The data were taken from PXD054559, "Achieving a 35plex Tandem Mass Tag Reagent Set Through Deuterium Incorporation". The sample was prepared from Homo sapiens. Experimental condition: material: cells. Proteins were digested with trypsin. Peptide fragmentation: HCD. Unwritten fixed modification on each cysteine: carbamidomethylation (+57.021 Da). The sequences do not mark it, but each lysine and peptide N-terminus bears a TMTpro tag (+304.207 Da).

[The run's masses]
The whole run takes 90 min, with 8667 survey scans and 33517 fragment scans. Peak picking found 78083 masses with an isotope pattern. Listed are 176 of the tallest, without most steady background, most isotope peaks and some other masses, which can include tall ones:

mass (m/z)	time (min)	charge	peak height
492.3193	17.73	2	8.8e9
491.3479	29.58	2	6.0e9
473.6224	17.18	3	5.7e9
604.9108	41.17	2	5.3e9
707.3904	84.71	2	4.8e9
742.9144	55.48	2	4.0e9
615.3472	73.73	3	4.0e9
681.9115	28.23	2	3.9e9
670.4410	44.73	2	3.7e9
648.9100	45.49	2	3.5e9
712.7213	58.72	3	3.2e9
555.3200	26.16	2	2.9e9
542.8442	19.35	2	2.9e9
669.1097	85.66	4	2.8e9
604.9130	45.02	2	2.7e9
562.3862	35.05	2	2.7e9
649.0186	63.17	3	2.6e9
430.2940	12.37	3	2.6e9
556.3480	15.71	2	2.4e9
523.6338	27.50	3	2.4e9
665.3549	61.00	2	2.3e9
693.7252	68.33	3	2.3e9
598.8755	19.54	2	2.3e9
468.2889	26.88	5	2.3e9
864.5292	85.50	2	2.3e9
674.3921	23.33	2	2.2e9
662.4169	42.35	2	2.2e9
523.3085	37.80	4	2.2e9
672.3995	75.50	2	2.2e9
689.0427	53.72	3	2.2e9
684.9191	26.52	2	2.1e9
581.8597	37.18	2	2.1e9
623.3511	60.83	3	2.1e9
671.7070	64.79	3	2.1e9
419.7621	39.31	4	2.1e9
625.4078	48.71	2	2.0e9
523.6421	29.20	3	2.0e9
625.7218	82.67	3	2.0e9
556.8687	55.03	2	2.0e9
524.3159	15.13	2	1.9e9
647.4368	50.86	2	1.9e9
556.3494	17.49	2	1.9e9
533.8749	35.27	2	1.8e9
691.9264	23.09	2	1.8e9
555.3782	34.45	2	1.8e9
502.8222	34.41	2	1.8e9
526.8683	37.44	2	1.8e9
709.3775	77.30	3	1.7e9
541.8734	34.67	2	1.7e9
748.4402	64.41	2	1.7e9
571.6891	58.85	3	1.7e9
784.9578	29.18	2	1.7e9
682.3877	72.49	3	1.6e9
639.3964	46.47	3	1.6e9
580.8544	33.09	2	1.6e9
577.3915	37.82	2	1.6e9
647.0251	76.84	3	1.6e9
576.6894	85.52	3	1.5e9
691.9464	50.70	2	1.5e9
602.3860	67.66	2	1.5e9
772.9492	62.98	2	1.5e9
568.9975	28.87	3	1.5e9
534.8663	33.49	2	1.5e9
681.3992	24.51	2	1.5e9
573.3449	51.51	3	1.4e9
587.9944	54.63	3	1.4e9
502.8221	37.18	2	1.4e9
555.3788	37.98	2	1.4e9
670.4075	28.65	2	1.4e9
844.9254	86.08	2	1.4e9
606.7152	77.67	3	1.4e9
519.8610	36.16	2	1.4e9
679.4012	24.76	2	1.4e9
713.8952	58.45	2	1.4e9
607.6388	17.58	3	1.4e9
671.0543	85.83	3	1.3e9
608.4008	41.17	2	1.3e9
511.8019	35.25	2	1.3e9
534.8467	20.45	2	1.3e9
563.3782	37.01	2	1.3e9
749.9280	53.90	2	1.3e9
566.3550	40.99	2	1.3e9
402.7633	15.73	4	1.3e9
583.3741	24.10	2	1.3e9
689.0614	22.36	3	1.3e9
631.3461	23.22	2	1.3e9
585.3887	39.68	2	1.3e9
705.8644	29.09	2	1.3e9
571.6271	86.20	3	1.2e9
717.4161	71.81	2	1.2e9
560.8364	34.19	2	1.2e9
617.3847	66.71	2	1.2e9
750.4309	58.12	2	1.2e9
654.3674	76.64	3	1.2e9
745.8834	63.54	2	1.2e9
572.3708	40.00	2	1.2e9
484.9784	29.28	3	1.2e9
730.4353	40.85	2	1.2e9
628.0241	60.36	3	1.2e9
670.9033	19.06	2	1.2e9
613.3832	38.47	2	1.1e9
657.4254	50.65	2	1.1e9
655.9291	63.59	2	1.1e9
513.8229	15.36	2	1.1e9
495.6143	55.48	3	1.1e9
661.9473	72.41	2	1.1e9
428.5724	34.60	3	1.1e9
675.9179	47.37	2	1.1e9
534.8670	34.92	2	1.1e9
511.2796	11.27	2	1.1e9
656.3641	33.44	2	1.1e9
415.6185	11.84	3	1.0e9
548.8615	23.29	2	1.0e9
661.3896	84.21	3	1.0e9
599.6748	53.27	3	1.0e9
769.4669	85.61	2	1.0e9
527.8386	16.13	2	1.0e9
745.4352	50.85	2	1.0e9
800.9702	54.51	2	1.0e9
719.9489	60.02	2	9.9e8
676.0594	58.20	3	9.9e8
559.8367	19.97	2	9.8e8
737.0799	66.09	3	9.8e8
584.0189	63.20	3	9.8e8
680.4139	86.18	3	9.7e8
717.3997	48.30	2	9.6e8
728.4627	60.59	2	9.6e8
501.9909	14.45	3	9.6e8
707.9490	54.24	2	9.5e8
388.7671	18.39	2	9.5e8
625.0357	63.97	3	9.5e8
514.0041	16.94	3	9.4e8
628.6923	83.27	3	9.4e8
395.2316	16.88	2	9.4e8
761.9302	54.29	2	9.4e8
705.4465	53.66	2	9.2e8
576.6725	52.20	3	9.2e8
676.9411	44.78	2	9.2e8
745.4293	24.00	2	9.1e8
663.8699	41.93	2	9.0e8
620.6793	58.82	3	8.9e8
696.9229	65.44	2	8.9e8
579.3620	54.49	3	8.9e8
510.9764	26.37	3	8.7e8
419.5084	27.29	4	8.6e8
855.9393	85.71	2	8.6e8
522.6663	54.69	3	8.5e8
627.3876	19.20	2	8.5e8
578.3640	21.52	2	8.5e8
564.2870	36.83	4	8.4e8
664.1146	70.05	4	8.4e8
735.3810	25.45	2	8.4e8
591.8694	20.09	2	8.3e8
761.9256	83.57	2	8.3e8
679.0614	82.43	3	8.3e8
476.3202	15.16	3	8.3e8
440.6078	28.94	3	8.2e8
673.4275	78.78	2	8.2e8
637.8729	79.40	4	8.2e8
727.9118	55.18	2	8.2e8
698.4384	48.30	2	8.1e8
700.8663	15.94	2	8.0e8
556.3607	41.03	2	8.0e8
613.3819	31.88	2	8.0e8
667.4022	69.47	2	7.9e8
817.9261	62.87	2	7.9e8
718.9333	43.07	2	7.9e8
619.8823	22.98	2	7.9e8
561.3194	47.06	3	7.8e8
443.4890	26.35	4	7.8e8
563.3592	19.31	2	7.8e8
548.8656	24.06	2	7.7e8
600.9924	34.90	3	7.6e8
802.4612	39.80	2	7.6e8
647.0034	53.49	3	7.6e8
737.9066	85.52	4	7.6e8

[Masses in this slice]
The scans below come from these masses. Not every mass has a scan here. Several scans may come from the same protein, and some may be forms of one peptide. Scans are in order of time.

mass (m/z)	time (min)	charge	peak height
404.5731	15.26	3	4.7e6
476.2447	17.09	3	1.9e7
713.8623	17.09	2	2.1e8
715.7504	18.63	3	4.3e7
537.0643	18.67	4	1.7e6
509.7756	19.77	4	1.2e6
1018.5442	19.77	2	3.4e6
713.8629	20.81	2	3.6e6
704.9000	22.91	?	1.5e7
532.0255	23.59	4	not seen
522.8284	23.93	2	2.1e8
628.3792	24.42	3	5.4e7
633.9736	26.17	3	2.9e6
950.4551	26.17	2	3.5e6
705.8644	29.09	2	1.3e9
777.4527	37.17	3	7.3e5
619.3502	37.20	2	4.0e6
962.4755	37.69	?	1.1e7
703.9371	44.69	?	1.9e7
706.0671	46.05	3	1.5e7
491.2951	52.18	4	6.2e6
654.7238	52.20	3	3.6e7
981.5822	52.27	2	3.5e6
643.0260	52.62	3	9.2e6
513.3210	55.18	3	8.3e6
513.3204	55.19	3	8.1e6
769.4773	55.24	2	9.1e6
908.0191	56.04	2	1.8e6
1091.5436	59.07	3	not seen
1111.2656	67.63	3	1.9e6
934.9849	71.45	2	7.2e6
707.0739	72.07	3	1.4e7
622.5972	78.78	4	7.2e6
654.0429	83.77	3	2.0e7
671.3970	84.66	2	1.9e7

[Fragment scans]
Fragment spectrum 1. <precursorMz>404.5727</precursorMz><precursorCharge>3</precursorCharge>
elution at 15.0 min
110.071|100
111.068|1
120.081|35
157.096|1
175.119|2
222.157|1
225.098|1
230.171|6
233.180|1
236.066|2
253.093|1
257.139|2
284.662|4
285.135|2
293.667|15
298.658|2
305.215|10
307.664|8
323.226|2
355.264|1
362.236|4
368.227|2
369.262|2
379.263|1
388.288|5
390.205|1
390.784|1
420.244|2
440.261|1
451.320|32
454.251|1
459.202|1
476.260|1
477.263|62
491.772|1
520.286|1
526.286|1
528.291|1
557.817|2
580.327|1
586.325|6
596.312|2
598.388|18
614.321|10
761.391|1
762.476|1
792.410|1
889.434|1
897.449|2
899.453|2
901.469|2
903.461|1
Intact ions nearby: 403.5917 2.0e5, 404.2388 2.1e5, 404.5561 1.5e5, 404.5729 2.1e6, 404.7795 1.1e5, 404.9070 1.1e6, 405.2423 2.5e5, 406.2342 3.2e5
Peak identities: -
Best hit: not identified

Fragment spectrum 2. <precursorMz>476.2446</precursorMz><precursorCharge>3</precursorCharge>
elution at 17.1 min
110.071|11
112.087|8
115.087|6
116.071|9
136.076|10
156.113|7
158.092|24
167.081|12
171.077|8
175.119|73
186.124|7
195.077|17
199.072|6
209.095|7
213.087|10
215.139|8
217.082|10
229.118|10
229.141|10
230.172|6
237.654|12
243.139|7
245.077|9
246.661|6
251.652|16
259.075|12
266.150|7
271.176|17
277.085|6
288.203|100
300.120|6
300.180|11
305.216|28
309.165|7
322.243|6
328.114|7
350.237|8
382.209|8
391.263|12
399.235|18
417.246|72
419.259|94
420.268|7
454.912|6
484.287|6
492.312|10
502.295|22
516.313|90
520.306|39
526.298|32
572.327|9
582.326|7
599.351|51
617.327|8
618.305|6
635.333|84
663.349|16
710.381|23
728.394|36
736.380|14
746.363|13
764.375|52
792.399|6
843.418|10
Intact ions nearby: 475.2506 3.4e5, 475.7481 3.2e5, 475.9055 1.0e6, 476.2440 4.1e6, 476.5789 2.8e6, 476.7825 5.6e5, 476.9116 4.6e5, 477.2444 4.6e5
Peak identities:
175.12,y1
288.20,y2
417.25,y3
516.31,y4
663.35,y5
792.40,y6
419.26,b1
520.31,b2
635.33,b3
764.38,b4
158.09,y1-NH3
271.18,y2-NH3
399.24,y3-H2O
599.35,y5-CH4SO
728.39,y6-CH4SO
843.42,y7-CH4SO
502.30,b2-H2O
617.33,b3-H2O
618.31,b3-NH3
746.36,b4-H2O
391.26,a1
492.31,a2
736.38,a4
454.91,p-CH4SO+++
199.07,TD-H2O internal
217.08,TD internal
229.12,VE internal
245.08,DE internal
259.08,EM[Oxidation]-H2O internal
277.09,EM[Oxidation] internal
112.09,imm R-NH3
305.22,intact tag
Best hit: NTDEM[Oxidation]VELR 0.99

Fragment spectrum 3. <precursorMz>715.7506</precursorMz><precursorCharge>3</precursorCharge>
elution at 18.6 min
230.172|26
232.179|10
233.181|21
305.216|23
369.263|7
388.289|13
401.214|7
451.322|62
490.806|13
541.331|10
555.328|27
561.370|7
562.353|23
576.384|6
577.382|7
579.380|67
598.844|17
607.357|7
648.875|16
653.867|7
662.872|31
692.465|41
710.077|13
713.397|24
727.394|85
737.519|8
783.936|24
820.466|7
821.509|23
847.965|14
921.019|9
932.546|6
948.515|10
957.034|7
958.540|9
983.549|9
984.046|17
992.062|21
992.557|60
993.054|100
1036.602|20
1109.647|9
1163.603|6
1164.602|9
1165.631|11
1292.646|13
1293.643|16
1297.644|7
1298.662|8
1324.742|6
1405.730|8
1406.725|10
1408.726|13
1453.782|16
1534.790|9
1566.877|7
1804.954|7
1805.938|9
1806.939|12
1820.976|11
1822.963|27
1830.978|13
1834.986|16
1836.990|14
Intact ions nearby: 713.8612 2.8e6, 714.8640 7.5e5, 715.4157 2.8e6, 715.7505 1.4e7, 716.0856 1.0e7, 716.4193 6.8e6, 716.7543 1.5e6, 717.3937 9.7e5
Peak identities:
451.32,y1
579.38,y2
692.47,y3
821.51,y4
1036.60,y6
1408.73,y9
737.52,b1
369.26,b1++
490.81,b3++
1109.65,b4
555.33,b4++
598.84,b5++
1324.74,b6
662.87,b6++
1453.78,b7
727.39,b7++
1566.88,b8
783.94,b8++
847.97,b9++
561.37,y2-H2O
562.35,y2-NH3
932.55,y5-NH3
653.87,b6-H2O++
710.08,p-NH3+++
305.22,intact tag
Best hit: KNEESQEIQK 0.99

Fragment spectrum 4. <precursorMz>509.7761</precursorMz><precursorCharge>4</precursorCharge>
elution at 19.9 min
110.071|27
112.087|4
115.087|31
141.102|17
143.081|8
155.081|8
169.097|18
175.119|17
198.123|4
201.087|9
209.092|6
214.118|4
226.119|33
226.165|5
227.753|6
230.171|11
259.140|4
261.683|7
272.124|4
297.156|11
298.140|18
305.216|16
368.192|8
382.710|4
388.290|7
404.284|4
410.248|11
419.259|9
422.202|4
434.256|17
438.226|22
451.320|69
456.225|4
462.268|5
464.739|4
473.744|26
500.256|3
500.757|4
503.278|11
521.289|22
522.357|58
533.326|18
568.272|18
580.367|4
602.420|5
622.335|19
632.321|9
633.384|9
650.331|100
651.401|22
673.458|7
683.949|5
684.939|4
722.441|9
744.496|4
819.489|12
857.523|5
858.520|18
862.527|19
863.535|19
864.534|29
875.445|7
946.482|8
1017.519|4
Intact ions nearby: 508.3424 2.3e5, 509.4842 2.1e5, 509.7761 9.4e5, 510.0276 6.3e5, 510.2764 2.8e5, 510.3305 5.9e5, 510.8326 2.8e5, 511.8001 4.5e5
Peak identities:
451.32,y1
226.17,y1++
522.36,y2
261.68,y2++
651.40,y3
722.44,y4
819.49,y5
410.25,y5++
434.26,b1
521.29,b2
650.33,b3
875.45,b5
946.48,b6
1017.52,b7
633.38,y3-H2O
503.28,b2-H2O
632.32,b3-H2O
622.34,a3
115.09,AA-CO internal
141.10,PA-CO internal
143.08,AA internal
169.10,PA internal
198.12,PQ-CO internal
201.09,AE internal
214.12,AAA internal
226.12,PQ internal
272.12,AAE internal
297.16,PQA internal
298.14,AEP internal
368.19,PQAA internal
568.27,PQAAAE internal
305.22,intact tag
Best hit: ESEPQAAAEPAEAK 0.99

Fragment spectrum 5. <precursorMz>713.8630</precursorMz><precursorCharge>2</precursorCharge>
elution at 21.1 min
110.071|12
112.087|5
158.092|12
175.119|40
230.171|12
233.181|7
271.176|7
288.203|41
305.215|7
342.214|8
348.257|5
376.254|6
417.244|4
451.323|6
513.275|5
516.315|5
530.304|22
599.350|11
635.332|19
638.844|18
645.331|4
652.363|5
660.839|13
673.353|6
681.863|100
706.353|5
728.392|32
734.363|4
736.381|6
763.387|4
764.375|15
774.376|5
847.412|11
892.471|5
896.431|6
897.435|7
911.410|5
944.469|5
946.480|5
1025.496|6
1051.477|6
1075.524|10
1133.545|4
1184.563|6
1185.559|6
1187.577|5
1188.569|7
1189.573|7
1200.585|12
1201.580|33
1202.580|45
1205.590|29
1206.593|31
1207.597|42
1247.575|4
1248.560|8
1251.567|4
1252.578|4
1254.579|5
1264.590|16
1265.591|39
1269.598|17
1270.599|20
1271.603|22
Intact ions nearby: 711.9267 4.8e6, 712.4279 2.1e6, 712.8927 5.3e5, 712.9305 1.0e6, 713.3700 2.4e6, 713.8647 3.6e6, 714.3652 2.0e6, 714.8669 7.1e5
The same neutral mass as scan 2, in a different charge state, but 4 min later. Shared peaks include that scan's b3, b4, y1, y2, y3 and y4.
Peak identities:
175.12,y1
288.20,y2
417.24,y3
516.32,y4
635.33,b3
764.38,b4
911.41,b5
158.09,y1-NH3
271.18,y2-NH3
599.35,y5-CH4SO
728.39,y6-CH4SO
774.38,y6-H2O
944.47,y8-CH4SO
847.41,b5-CH4SO
946.48,b6-CH4SO
1075.52,b7-CH4SO
736.38,a4
681.86,p-CH4SO++
112.09,imm R-NH3
305.22,intact tag
Best hit: NTDEM[Oxidation]VELR 0.99

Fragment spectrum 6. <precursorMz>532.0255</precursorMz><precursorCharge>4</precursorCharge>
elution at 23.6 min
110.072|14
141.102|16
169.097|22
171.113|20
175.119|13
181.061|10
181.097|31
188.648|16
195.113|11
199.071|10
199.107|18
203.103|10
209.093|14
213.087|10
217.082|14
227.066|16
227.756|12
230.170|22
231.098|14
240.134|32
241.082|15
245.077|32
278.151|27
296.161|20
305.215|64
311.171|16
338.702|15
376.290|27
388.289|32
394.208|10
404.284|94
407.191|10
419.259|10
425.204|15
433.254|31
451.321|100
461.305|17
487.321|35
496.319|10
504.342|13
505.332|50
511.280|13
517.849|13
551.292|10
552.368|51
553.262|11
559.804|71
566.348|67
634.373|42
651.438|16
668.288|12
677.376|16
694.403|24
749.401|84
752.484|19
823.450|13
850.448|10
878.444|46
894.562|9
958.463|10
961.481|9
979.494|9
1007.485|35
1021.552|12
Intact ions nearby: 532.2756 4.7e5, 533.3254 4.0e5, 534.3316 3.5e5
Peak identities:
451.32,y1
566.35,y2
694.40,y3
823.45,y4
1021.55,y6
511.28,y6++
559.80,y7++
404.28,b1
505.33,b2
634.37,b3
749.40,b4
878.44,b5
1007.49,b6
677.38,y3-NH3
338.70,y3-H2O++
551.29,y7-NH3++
487.32,b2-H2O
376.29,a1
850.45,a5
979.49,a6
171.11,PT-CO internal
181.10,PT-H2O internal
195.11,PP internal
199.11,PT internal
203.10,TE-CO internal
213.09,TE-H2O internal
217.08,ED-CO internal
227.07,ED-H2O internal
231.10,TE internal
245.08,ED internal
278.15,PPT-H2O internal
296.16,PPT internal
425.20,EPPT internal
553.26,PPTEQ internal
668.29,PPTEQD internal
305.22,intact tag
Best hit: VTEDEEPPTEQDK 0.99

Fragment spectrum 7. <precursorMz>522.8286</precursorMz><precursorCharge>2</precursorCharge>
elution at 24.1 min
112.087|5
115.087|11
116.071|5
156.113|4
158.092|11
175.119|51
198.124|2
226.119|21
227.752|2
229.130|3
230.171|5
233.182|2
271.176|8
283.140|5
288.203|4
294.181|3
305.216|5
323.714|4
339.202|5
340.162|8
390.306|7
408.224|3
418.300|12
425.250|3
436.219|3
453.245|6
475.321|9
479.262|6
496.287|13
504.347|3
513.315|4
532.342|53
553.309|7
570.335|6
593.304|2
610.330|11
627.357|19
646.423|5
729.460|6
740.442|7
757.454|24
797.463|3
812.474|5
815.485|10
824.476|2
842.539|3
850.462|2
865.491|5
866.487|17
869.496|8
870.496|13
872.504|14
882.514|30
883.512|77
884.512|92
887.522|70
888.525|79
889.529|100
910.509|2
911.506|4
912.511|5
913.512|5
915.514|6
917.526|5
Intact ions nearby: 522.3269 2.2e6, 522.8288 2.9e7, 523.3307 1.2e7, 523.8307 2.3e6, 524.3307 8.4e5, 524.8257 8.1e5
Peak identities:
175.12,y1
288.20,y2
513.32,y4
570.34,y5
627.36,y6
418.30,b1
475.32,b2
532.34,b3
757.45,b5
158.09,y1-NH3
271.18,y2-NH3
496.29,y4-NH3
553.31,y5-NH3
610.33,y6-NH3
390.31,a1
504.35,a3
729.46,a5
283.14,GPQ internal
339.20,PQL internal
340.16,GGPQ internal
112.09,imm R-NH3
305.22,intact tag
Best hit: LGGPQLR 0.99

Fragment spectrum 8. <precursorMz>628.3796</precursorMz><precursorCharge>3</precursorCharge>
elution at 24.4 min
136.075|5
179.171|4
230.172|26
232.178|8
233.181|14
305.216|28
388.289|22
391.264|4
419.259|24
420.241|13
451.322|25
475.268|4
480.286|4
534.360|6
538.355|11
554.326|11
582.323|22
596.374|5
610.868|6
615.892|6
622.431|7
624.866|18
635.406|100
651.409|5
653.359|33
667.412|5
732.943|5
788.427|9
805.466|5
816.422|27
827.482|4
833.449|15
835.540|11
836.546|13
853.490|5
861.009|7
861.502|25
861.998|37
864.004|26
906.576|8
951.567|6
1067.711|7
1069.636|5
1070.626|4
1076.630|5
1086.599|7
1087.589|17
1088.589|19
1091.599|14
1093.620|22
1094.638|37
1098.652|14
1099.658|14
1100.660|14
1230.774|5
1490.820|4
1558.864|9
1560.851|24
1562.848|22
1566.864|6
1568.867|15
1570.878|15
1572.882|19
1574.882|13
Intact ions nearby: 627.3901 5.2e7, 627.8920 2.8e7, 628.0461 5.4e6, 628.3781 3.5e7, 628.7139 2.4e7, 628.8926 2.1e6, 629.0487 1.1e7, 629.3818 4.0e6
Peak identities:
451.32,y1
538.36,y2
635.41,y3
1067.71,y4
534.36,y4++
1230.77,y5
615.89,y5++
651.41,y6++
732.94,y7++
419.26,b1
582.32,b2
653.36,b3
816.42,b4
624.87,b5++
391.26,a1
554.33,a2
788.43,a4
667.41,AYK internal
136.08,imm Y
305.22,intact tag
Best hit: NYAYKPSK 0.99

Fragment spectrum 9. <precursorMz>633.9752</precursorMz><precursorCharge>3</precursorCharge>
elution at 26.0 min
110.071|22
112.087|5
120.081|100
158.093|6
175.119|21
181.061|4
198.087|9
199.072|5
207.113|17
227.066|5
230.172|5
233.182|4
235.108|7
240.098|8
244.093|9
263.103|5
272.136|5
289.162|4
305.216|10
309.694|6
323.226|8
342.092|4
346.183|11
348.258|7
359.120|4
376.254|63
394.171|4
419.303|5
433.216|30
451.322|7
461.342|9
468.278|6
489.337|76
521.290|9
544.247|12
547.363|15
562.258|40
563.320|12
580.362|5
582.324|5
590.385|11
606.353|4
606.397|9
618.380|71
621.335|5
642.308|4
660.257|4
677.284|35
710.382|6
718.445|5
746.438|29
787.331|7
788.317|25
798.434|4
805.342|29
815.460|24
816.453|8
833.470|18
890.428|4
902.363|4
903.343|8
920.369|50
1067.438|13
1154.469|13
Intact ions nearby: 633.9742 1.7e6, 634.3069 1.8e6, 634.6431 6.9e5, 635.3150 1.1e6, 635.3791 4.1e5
Peak identities:
175.12,y1
289.16,y2
346.18,y3
433.22,y4
562.26,y5
677.28,y6
805.34,y7
920.37,y8
1067.44,y9
1154.47,y10
376.25,b1
489.34,b2
618.38,b3
746.44,b4
833.47,b5
158.09,y1-NH3
272.14,y2-NH3
544.25,y5-H2O
660.26,y6-NH3
787.33,y7-H2O
788.32,y7-NH3
394.17,y7-H2O++
902.36,y8-H2O
903.34,y8-NH3
815.46,b5-H2O
348.26,a1
461.34,a2
590.39,a3
718.45,a4
207.11,SF-CO internal
235.11,SF internal
244.09,DQ internal
263.10,FD internal
359.12,DQD internal
112.09,imm R-NH3
120.08,imm F
305.22,intact tag
Best hit: AIEQSFDQDESGNR 0.99

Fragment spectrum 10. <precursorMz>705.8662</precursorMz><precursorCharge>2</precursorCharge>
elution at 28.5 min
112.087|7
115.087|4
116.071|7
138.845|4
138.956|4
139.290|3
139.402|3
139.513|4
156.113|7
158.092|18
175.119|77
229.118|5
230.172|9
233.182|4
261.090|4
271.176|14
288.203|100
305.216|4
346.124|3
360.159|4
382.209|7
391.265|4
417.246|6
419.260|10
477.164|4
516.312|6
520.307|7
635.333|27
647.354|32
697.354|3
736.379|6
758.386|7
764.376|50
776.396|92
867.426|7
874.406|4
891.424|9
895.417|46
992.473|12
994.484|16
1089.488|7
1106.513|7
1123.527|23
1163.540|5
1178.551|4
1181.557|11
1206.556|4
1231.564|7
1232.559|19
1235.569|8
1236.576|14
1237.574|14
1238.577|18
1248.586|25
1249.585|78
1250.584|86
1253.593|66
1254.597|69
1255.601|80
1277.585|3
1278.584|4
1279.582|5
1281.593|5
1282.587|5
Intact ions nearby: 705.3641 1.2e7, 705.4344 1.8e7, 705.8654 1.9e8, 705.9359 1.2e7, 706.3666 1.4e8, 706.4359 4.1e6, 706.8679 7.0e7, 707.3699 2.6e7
Relative to scan 5, this peptide measures about 15.99 Da lighter. The peaks in common include scan 5's b3, b4, y1, y2, y3 and y4. Shifted by that mass: that scan's b5 to 895.42.
Peak identities:
175.12,y1
288.20,y2
417.25,y3
516.31,y4
647.35,y5
776.40,y6
891.42,y7
992.47,y8
419.26,b1
520.31,b2
635.33,b3
764.38,b4
895.42,b5
994.48,b6
1123.53,b7
158.09,y1-NH3
271.18,y2-NH3
758.39,y6-H2O
874.41,y7-NH3
391.27,a1
736.38,a4
867.43,a5
697.35,p-NH3++
229.12,VE internal
261.09,EM internal
346.12,TDE internal
360.16,EMV internal
477.16,TDEM internal
112.09,imm R-NH3
305.22,intact tag
Best hit: NTDEMVELR 0.99

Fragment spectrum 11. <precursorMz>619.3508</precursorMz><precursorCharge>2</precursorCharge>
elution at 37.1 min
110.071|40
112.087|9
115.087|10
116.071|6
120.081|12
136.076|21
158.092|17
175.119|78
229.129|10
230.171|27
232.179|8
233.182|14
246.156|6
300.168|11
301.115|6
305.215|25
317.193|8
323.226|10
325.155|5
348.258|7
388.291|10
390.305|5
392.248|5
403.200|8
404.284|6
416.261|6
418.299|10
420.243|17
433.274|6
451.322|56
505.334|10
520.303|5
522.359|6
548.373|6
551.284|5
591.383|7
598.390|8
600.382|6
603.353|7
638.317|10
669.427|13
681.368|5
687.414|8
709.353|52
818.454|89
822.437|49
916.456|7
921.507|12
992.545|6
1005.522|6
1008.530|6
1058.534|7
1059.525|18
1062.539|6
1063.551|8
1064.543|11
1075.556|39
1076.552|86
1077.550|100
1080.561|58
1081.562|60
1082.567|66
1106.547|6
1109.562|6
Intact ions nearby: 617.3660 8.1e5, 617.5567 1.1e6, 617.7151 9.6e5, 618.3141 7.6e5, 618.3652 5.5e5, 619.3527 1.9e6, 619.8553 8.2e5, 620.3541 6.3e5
Peak identities:
175.12,y1
246.16,y2
317.19,y3
416.26,y4
600.38,y6
687.41,y7
818.45,y8
420.24,b1
551.28,b2
638.32,b3
709.35,b4
822.44,b5
921.51,b6
992.55,b7
158.09,y1-NH3
229.13,y2-NH3
300.17,y3-NH3
392.25,a1
403.20,MSAL internal
112.09,imm R-NH3
305.22,intact tag
Best hit: DMSALVAAR 0.99

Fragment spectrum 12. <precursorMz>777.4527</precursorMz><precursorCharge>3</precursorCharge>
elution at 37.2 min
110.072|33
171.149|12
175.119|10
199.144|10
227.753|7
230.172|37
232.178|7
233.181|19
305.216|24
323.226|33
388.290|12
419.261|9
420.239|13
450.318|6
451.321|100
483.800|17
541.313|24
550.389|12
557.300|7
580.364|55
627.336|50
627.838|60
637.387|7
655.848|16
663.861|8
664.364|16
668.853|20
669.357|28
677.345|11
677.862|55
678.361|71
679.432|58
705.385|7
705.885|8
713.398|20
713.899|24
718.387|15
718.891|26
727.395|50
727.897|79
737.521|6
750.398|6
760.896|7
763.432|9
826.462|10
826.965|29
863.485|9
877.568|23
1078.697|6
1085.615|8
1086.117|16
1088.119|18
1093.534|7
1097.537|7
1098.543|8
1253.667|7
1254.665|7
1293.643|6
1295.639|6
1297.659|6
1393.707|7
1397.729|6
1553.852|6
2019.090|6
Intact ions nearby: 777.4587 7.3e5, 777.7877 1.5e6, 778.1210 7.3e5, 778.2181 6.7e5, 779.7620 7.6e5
Peak identities:
451.32,y1
580.36,y2
679.43,y3
877.57,y5
737.52,b1
483.80,b3++
541.31,b4++
1253.67,b6
627.34,b6++
677.86,b7++
727.40,b8++
826.46,b10++
668.85,b7-H2O++
718.39,b8-H2O++
171.15,VV-CO internal
199.14,VV internal
305.22,intact tag
627.84,b6++ isotope
669.36,b7-H2O++ isotope
678.36,b7++ isotope
718.89,b8-H2O++ isotope
727.90,b8++ isotope
1254.67,b6 isotope
Best hit: KNDDGDTVVVVEK 0.99

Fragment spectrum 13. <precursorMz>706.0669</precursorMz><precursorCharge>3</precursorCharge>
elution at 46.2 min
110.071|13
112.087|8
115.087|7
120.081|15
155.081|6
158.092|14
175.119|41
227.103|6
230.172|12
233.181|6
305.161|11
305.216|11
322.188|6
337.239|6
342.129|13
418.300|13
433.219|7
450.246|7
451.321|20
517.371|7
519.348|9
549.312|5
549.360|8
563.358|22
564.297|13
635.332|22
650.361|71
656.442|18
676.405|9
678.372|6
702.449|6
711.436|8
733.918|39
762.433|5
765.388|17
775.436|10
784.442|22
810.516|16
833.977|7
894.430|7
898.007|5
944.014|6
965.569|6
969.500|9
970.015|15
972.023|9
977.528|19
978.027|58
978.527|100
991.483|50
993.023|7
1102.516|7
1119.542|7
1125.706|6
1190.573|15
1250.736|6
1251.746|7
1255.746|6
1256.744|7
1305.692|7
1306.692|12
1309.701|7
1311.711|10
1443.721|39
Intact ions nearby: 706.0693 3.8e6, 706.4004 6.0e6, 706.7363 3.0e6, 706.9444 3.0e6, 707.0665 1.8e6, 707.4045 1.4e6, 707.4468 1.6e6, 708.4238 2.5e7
Peak identities:
175.12,y1
322.19,y2
450.25,y3
549.31,y4
650.36,y5
765.39,y6
894.43,y7
991.48,y8
1119.54,y9
1190.57,y10
1443.72,y13
418.30,b1
517.37,b2
337.24,b3++
1125.71,b8
563.36,b8++
676.41,b10++
733.92,b11++
784.44,b12++
833.98,b13++
898.01,b14++
158.09,y1-NH3
305.16,y2-NH3
433.22,y3-NH3
1102.52,y9-NH3
656.44,b3-NH3
810.52,b5-NH3
775.44,b12-H2O++
155.08,PG internal
227.10,PE internal
342.13,PED internal
112.09,imm R-NH3
120.08,imm F
305.22,intact tag
Best hit: LVRPGVAQPEDTVQFR 0.99

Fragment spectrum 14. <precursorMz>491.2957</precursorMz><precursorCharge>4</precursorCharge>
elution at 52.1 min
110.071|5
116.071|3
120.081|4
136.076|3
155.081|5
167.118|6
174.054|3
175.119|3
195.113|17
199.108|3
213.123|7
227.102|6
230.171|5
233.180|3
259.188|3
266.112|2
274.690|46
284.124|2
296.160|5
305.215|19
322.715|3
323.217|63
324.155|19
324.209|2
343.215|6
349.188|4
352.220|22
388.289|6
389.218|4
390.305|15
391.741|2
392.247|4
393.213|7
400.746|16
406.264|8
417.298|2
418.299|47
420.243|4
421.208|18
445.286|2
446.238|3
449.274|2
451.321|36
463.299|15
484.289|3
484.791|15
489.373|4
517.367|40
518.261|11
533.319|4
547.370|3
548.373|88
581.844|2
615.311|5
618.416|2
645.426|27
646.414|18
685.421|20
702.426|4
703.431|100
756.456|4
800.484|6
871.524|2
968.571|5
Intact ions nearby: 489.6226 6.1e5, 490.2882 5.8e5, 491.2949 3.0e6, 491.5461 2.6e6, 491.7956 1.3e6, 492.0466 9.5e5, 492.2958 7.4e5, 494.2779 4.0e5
Peak identities:
451.32,y1
548.37,y2
274.69,y2++
645.43,y3
323.22,y3++
871.52,y5
968.57,y6
484.79,y6++
533.32,y7++
581.84,y8++
418.30,b1
517.37,b2
646.41,b3
703.43,b4
800.48,b5
756.46,y4-H2O
685.42,b4-H2O
390.31,a1
489.37,a2
618.42,a3
155.08,GP internal
167.12,PP-CO internal
195.11,PP internal
199.11,PE-CO internal
227.10,PE internal
266.11,EGP-H2O internal
284.12,EGP internal
324.16,PPE internal
349.19,GPPP internal
389.22,PPPP internal
421.21,PPPE internal
518.26,PPPPE internal
615.31,PPPPPE internal
305.22,intact tag
Best hit: LVEGPPPPPEPPK 0.99

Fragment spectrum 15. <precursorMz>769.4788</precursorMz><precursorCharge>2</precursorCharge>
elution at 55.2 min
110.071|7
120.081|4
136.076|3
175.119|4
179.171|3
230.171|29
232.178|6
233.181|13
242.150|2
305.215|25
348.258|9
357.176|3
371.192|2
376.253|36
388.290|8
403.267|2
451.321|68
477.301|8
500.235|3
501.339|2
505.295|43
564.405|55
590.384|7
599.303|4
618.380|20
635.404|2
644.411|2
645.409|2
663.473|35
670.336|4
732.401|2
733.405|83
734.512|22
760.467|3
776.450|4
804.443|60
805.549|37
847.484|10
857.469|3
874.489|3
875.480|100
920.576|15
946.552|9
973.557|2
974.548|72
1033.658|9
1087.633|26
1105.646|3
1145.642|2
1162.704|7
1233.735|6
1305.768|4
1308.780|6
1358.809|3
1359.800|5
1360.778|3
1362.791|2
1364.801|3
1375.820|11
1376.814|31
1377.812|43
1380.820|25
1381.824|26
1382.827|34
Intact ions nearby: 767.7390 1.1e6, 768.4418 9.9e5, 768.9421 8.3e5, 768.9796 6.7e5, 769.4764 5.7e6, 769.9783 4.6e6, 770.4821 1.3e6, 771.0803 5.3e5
Peak identities:
451.32,y1
564.41,y2
663.47,y3
734.51,y4
805.55,y5
920.58,y6
1033.66,y7
1162.70,y8
376.25,b1
505.30,b2
618.38,b3
733.41,b4
804.44,b5
875.48,b6
974.55,b7
1087.63,b8
857.47,b6-H2O
348.26,a1
477.30,a2
590.38,a3
776.45,a5
847.48,a6
946.55,a7
760.47,p-H2O++
242.15,AAV internal
357.18,DAAV internal
371.19,LDAA internal
305.22,intact tag
Best hit: AELDAAVLK 0.99

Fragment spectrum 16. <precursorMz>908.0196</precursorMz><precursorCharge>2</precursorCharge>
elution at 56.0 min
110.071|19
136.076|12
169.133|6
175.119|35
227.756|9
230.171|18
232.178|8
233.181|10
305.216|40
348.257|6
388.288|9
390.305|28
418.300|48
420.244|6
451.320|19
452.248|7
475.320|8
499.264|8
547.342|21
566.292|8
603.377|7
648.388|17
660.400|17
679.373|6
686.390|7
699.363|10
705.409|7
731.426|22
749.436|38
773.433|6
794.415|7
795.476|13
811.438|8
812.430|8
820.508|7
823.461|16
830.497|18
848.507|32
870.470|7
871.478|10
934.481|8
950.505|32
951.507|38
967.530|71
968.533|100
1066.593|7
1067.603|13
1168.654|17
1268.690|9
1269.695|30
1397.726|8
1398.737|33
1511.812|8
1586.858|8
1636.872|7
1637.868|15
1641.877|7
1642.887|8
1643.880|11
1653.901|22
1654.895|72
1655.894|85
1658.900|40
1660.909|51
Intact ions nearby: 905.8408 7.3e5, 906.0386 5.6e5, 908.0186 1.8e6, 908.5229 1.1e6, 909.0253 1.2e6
Peak identities:
175.12,y1
686.39,y6
773.43,y7
870.47,y8
967.53,y9
1066.59,y10
1268.69,y12
1397.73,y13
699.36,y13++
418.30,b1
547.34,b2
648.39,b3
749.44,b4
848.51,b5
499.26,y4-NH3
950.51,y9-NH3
731.43,b4-H2O
830.50,b5-H2O
1168.65,b9-H2O
390.31,a1
820.51,a5
452.25,PPSGL internal
566.29,PPSGLN internal
305.22,intact tag
951.51,y9-NH3 isotope
Best hit: IETTVPPSGLNLNR 0.99

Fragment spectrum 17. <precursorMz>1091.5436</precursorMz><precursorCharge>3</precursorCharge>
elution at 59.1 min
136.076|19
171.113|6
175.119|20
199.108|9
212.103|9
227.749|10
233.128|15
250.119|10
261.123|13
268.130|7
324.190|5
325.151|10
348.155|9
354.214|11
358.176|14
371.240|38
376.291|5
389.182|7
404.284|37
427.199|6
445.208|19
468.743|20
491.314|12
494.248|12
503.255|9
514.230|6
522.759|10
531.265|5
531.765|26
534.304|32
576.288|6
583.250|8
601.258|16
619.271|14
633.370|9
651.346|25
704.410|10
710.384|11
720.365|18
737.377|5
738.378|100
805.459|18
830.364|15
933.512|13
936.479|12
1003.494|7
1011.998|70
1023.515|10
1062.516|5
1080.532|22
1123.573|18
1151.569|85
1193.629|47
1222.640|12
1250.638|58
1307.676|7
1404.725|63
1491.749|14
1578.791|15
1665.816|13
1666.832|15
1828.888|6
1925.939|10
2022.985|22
Peak identities:
175.12,y1
371.24,y3
534.30,y4
633.37,y5
704.41,y6
805.46,y7
933.51,y8
1193.63,y10
1307.68,y11
1404.73,y12
1491.75,y13
1578.79,y14
1665.82,y15
1828.89,y16
1925.94,y17
2022.99,y18
1012.00,y18++
404.28,b1
491.31,b2
651.35,b3
738.38,b4
936.48,b6
1023.52,b7
1080.53,b8
1151.57,b9
1250.64,b10
354.21,y3-NH3
737.38,y13-H2O++
1003.49,y18-NH3++
720.37,b4-H2O
1062.52,b8-H2O
376.29,a1
710.38,a4
1123.57,a9
1222.64,a10
171.11,AV internal
199.11,PT internal
212.10,PN internal
233.13,PY-CO internal
261.12,PY internal
348.16,PYS internal
358.18,PPY internal
389.18,PYQ internal
445.21,PPYS internal
619.27,PPYSSS internal
136.08,imm Y
1666.83,y15 isotope
Best hit: VSCSPTSGAVPPYSSSPNPYQTAVYPVR 0.99

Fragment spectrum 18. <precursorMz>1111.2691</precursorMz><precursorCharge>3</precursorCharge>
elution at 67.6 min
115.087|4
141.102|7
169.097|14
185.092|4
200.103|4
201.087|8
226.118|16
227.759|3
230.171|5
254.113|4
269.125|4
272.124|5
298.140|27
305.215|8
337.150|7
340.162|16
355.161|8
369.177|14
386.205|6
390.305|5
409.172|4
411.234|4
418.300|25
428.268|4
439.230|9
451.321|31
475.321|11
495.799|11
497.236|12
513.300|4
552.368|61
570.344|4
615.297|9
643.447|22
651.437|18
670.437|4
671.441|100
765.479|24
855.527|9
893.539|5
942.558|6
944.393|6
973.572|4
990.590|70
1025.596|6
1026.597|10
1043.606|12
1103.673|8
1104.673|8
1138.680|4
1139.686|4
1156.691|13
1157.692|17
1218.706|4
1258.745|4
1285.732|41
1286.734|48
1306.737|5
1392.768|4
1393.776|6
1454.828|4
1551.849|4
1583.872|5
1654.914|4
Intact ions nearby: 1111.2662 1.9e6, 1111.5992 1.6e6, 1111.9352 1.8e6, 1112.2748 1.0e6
Peak identities:
451.32,y1
552.37,y2
651.44,y3
765.48,y4
893.54,y5
990.59,y6
495.80,y6++
1103.67,y7
1218.71,y8
1392.77,y10
418.30,b1
475.32,b2
671.44,b4
855.53,b6
942.56,b7
1043.61,b8
1156.69,b9
1285.73,b10
973.57,y6-NH3
1025.60,b8-H2O
1138.68,b9-H2O
390.31,a1
643.45,a4
141.10,PA-CO internal
169.10,PA internal
185.09,PS internal
200.10,AQ internal
201.09,AE internal
226.12,PQ internal
254.11,PSS-H2O internal
272.12,PSS internal
298.14,EPA internal
340.16,PQN internal
369.18,PAEA internal
439.23,PQNV internal
497.24,PAEAQ internal
615.30,PSSTIE internal
305.22,intact tag
1104.67,y7 isotope
1139.69,b9-H2O isotope
1157.69,b9 isotope
1286.73,b10 isotope
1393.78,y10 isotope
Best hit: LGPVPSSTIEPAEAQSASSDLPQNVTK 0.99

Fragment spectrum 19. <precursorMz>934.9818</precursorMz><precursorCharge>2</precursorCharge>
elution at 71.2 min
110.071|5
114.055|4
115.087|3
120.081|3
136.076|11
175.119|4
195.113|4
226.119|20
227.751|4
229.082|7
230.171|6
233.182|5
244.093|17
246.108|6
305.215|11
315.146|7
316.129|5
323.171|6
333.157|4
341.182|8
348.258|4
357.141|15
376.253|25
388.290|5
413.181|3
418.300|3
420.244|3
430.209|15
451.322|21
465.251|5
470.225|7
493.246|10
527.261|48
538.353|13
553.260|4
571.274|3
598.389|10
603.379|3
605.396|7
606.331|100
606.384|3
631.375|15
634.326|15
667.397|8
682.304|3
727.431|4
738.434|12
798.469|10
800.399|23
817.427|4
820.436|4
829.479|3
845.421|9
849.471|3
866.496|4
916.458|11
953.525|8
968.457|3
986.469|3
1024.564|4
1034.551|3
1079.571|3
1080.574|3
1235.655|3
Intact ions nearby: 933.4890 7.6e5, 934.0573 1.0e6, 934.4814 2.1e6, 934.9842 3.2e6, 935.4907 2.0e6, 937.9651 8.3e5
Peak identities:
333.16,y2
430.21,y3
527.26,y4
376.25,b1
631.38,b4
829.48,b6
1079.57,b8
315.15,y2-H2O
316.13,y2-NH3
413.18,y3-NH3
348.26,a1
603.38,a4
323.17,PPQ internal
136.08,imm Y
305.22,intact tag
1080.57,b8 isotope
Best hit: APGTPTYSYVPPQW with an M+1 precursor 0.99

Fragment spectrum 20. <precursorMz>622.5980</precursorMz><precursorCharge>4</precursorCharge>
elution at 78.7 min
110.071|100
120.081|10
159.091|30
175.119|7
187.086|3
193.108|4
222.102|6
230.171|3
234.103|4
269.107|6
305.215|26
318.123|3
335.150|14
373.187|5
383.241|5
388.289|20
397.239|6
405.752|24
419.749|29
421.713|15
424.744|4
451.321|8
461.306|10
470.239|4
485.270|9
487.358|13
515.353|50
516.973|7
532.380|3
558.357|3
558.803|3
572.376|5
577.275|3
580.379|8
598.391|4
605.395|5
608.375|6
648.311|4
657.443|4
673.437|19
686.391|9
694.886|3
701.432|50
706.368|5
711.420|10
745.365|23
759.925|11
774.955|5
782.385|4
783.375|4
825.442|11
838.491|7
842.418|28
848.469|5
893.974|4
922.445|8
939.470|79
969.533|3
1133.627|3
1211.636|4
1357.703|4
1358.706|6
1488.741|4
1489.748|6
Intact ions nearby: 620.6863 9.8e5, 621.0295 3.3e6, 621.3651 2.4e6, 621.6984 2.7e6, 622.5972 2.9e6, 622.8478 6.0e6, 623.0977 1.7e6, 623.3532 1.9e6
Peak identities:
175.12,y1
335.15,y2
577.28,y4
648.31,y5
745.37,y6
373.19,y6++
842.42,y7
421.71,y7++
939.47,y8
470.24,y8++
686.39,y9++
759.93,y10++
825.44,y11++
893.97,y12++
515.35,b2
701.43,b3
838.49,b4
419.75,b4++
969.53,b5
485.27,b5++
558.80,b6++
774.96,b7++
516.97,b7+++
318.12,y2-NH3
922.45,y8-NH3
487.36,a2
673.44,a3
269.11,HM internal
580.38,FK internal
711.42,MFK internal
110.07,imm H
120.08,imm F
159.09,imm W
305.22,intact tag
Best hit: PLWHMFKPPPALECR 0.99

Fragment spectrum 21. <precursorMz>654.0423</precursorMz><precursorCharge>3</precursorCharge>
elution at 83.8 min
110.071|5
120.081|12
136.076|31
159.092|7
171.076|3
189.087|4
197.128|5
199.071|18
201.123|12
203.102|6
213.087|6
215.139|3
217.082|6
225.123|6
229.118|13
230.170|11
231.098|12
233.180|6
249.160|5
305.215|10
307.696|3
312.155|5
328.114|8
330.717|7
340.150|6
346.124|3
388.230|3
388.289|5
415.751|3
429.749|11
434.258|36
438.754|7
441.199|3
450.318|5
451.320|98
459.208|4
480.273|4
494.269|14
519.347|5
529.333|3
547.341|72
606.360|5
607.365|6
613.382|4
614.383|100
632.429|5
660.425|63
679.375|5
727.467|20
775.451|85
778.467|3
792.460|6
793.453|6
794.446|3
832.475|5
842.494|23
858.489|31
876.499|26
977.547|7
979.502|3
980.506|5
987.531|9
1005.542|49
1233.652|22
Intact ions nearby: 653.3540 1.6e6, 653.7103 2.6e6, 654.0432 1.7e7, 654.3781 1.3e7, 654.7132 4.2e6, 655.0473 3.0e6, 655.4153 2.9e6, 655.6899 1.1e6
Peak identities:
451.32,y1
614.38,y2
307.70,y2++
727.47,y3
842.49,y4
434.26,b1
547.34,b2
660.43,b3
775.45,b4
876.50,b5
1005.54,b6
1233.65,b8
529.33,b2-H2O
858.49,b5-H2O
987.53,b6-H2O
519.35,a2
632.43,a3
977.55,a6
189.09,DT-CO internal
199.07,DT-H2O internal
201.12,LD-CO internal
203.10,TE-CO internal
213.09,TE-H2O internal
217.08,DT internal
229.12,LD internal
231.10,TE internal
328.11,DTE-H2O internal
346.12,DTE internal
459.21,LDTE internal
136.08,imm Y
305.22,intact tag
Best hit: ELLDTELDLYK 0.99

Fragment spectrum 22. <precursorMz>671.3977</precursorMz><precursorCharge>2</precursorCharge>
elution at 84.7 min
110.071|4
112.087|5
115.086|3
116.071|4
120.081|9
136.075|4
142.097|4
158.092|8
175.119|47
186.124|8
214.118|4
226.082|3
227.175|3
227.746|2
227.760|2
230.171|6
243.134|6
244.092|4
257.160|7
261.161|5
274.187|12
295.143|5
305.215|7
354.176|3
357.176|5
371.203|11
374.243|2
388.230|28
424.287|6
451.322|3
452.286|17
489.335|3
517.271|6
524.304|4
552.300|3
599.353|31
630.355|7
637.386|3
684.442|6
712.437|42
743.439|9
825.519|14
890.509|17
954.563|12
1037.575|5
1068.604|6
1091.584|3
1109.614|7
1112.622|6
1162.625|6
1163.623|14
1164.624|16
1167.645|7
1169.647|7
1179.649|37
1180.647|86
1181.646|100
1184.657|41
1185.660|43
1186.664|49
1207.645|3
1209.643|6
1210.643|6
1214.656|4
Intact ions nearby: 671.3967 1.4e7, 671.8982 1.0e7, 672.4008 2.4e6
Peak identities:
175.12,y1
274.19,y2
388.23,y3
517.27,y4
630.36,y5
743.44,y6
890.51,y7
452.29,b1
599.35,b2
712.44,b3
825.52,b4
954.56,b5
1068.60,b6
158.09,y1-NH3
257.16,y2-NH3
371.20,y3-NH3
424.29,a1
684.44,a3
357.18,LEN internal
374.24,FLL internal
112.09,imm R-NH3
120.08,imm F
305.22,intact tag
Best hit: FFLLENVR 0.99

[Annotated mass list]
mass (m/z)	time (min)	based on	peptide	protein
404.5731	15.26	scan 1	no label	-
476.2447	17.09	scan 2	NTDEM[Oxidation]VELR	HNRNPK
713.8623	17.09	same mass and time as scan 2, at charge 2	NTDEM[Oxidation]VELR	HNRNPK
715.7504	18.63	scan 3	KNEESQEIQK	ROCK2
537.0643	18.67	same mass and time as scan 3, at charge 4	KNEESQEIQK	ROCK2
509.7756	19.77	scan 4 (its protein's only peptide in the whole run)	ESEPQAAAEPAEAK	BASP1 (rests on one peptide)
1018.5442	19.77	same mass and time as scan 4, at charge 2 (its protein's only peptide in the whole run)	ESEPQAAAEPAEAK	BASP1 (rests on one peptide)
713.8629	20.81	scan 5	NTDEM[Oxidation]VELR	HNRNPK
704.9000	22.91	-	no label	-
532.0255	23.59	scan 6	VTEDEEPPTEQDK	IPO11
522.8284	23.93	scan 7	LGGPQLR	MRPL23
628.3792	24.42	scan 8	NYAYKPSK	IPO11
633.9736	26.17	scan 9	AIEQSFDQDESGNR	STX2
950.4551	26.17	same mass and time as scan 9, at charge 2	AIEQSFDQDESGNR	STX2
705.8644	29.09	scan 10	NTDEMVELR	HNRNPK
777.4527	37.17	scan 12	KNDDGDTVVVVEK	STX2
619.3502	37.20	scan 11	DMSALVAAR	DNMT1
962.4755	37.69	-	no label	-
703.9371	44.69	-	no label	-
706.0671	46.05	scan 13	LVRPGVAQPEDTVQFR	MRPL23
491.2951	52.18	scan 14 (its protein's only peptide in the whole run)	LVEGPPPPPEPPK	MRPL22 (rests on one peptide)
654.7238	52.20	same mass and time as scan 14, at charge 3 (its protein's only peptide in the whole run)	LVEGPPPPPEPPK	MRPL22 (rests on one peptide)
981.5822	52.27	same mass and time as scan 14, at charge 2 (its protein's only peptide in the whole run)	LVEGPPPPPEPPK	MRPL22 (rests on one peptide)
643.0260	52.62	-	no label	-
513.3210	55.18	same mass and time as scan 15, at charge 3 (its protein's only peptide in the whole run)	AELDAAVLK	GTPBP6 (rests on one peptide)
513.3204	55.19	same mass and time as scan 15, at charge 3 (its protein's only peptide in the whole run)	AELDAAVLK	GTPBP6 (rests on one peptide)
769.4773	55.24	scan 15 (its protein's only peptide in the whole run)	AELDAAVLK	GTPBP6 (rests on one peptide)
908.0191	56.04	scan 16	IETTVPPSGLNLNR	DNMT1
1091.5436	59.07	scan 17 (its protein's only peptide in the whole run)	VSCSPTSGAVPPYSSSPNPYQTAVYPVR	FAM168B (rests on one peptide)
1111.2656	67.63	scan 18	LGPVPSSTIEPAEAQSASSDLPQNVTK	RBM26
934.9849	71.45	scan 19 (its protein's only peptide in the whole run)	APGTPTYSYVPPQW with an M+1 precursor	FAM168B (rests on one peptide)
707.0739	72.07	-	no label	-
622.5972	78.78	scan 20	PLWHMFKPPPALECR	ROCK2
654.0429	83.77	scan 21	ELLDTELDLYK	RBM26
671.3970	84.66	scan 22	FFLLENVR	DNMT1

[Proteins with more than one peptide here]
- Scans 3 and 20: 2 peptides of Rho-associated protein kinase 2 (ROCK2, O75116). These scans cover residues 438-447 and 1280-1294 of its 1388 residues.
- Scans 6 and 8: 2 peptides of Importin-11 (IPO11, Q9UI26). These scans cover residues 330-337 and 905-917 of its 975 residues.
- Scans 7 and 13: 2 peptides of Large ribosomal subunit protein uL23m (MRPL23, Q16540). These scans cover residues 12-18 and 28-43 of its 153 residues.
- Scans 9 and 12: 2 peptides of Syntaxin-2 (STX2, P32856). These scans cover residues 13-25 and 94-107 of its 288 residues.
- Scans 11, 16 and 22: 3 peptides of DNA (cytosine-5)-methyltransferase 1 (DNMT1, P26358). These scans cover residues 531-544, 1262-1269 and 1416-1424 of its 1616 residues.
- Scans 17 and 19: 2 peptides of Myelin-associated neurite-outgrowth inhibitor (FAM168B, A1KXE4). These scans cover residues 61-88 and 182-195 of its 195 residues.
- Scans 18 and 21: 2 peptides of RNA-binding protein 26 (RBM26, Q5T8P6). These scans cover residues 640-666 and 813-823 of its 1007 residues.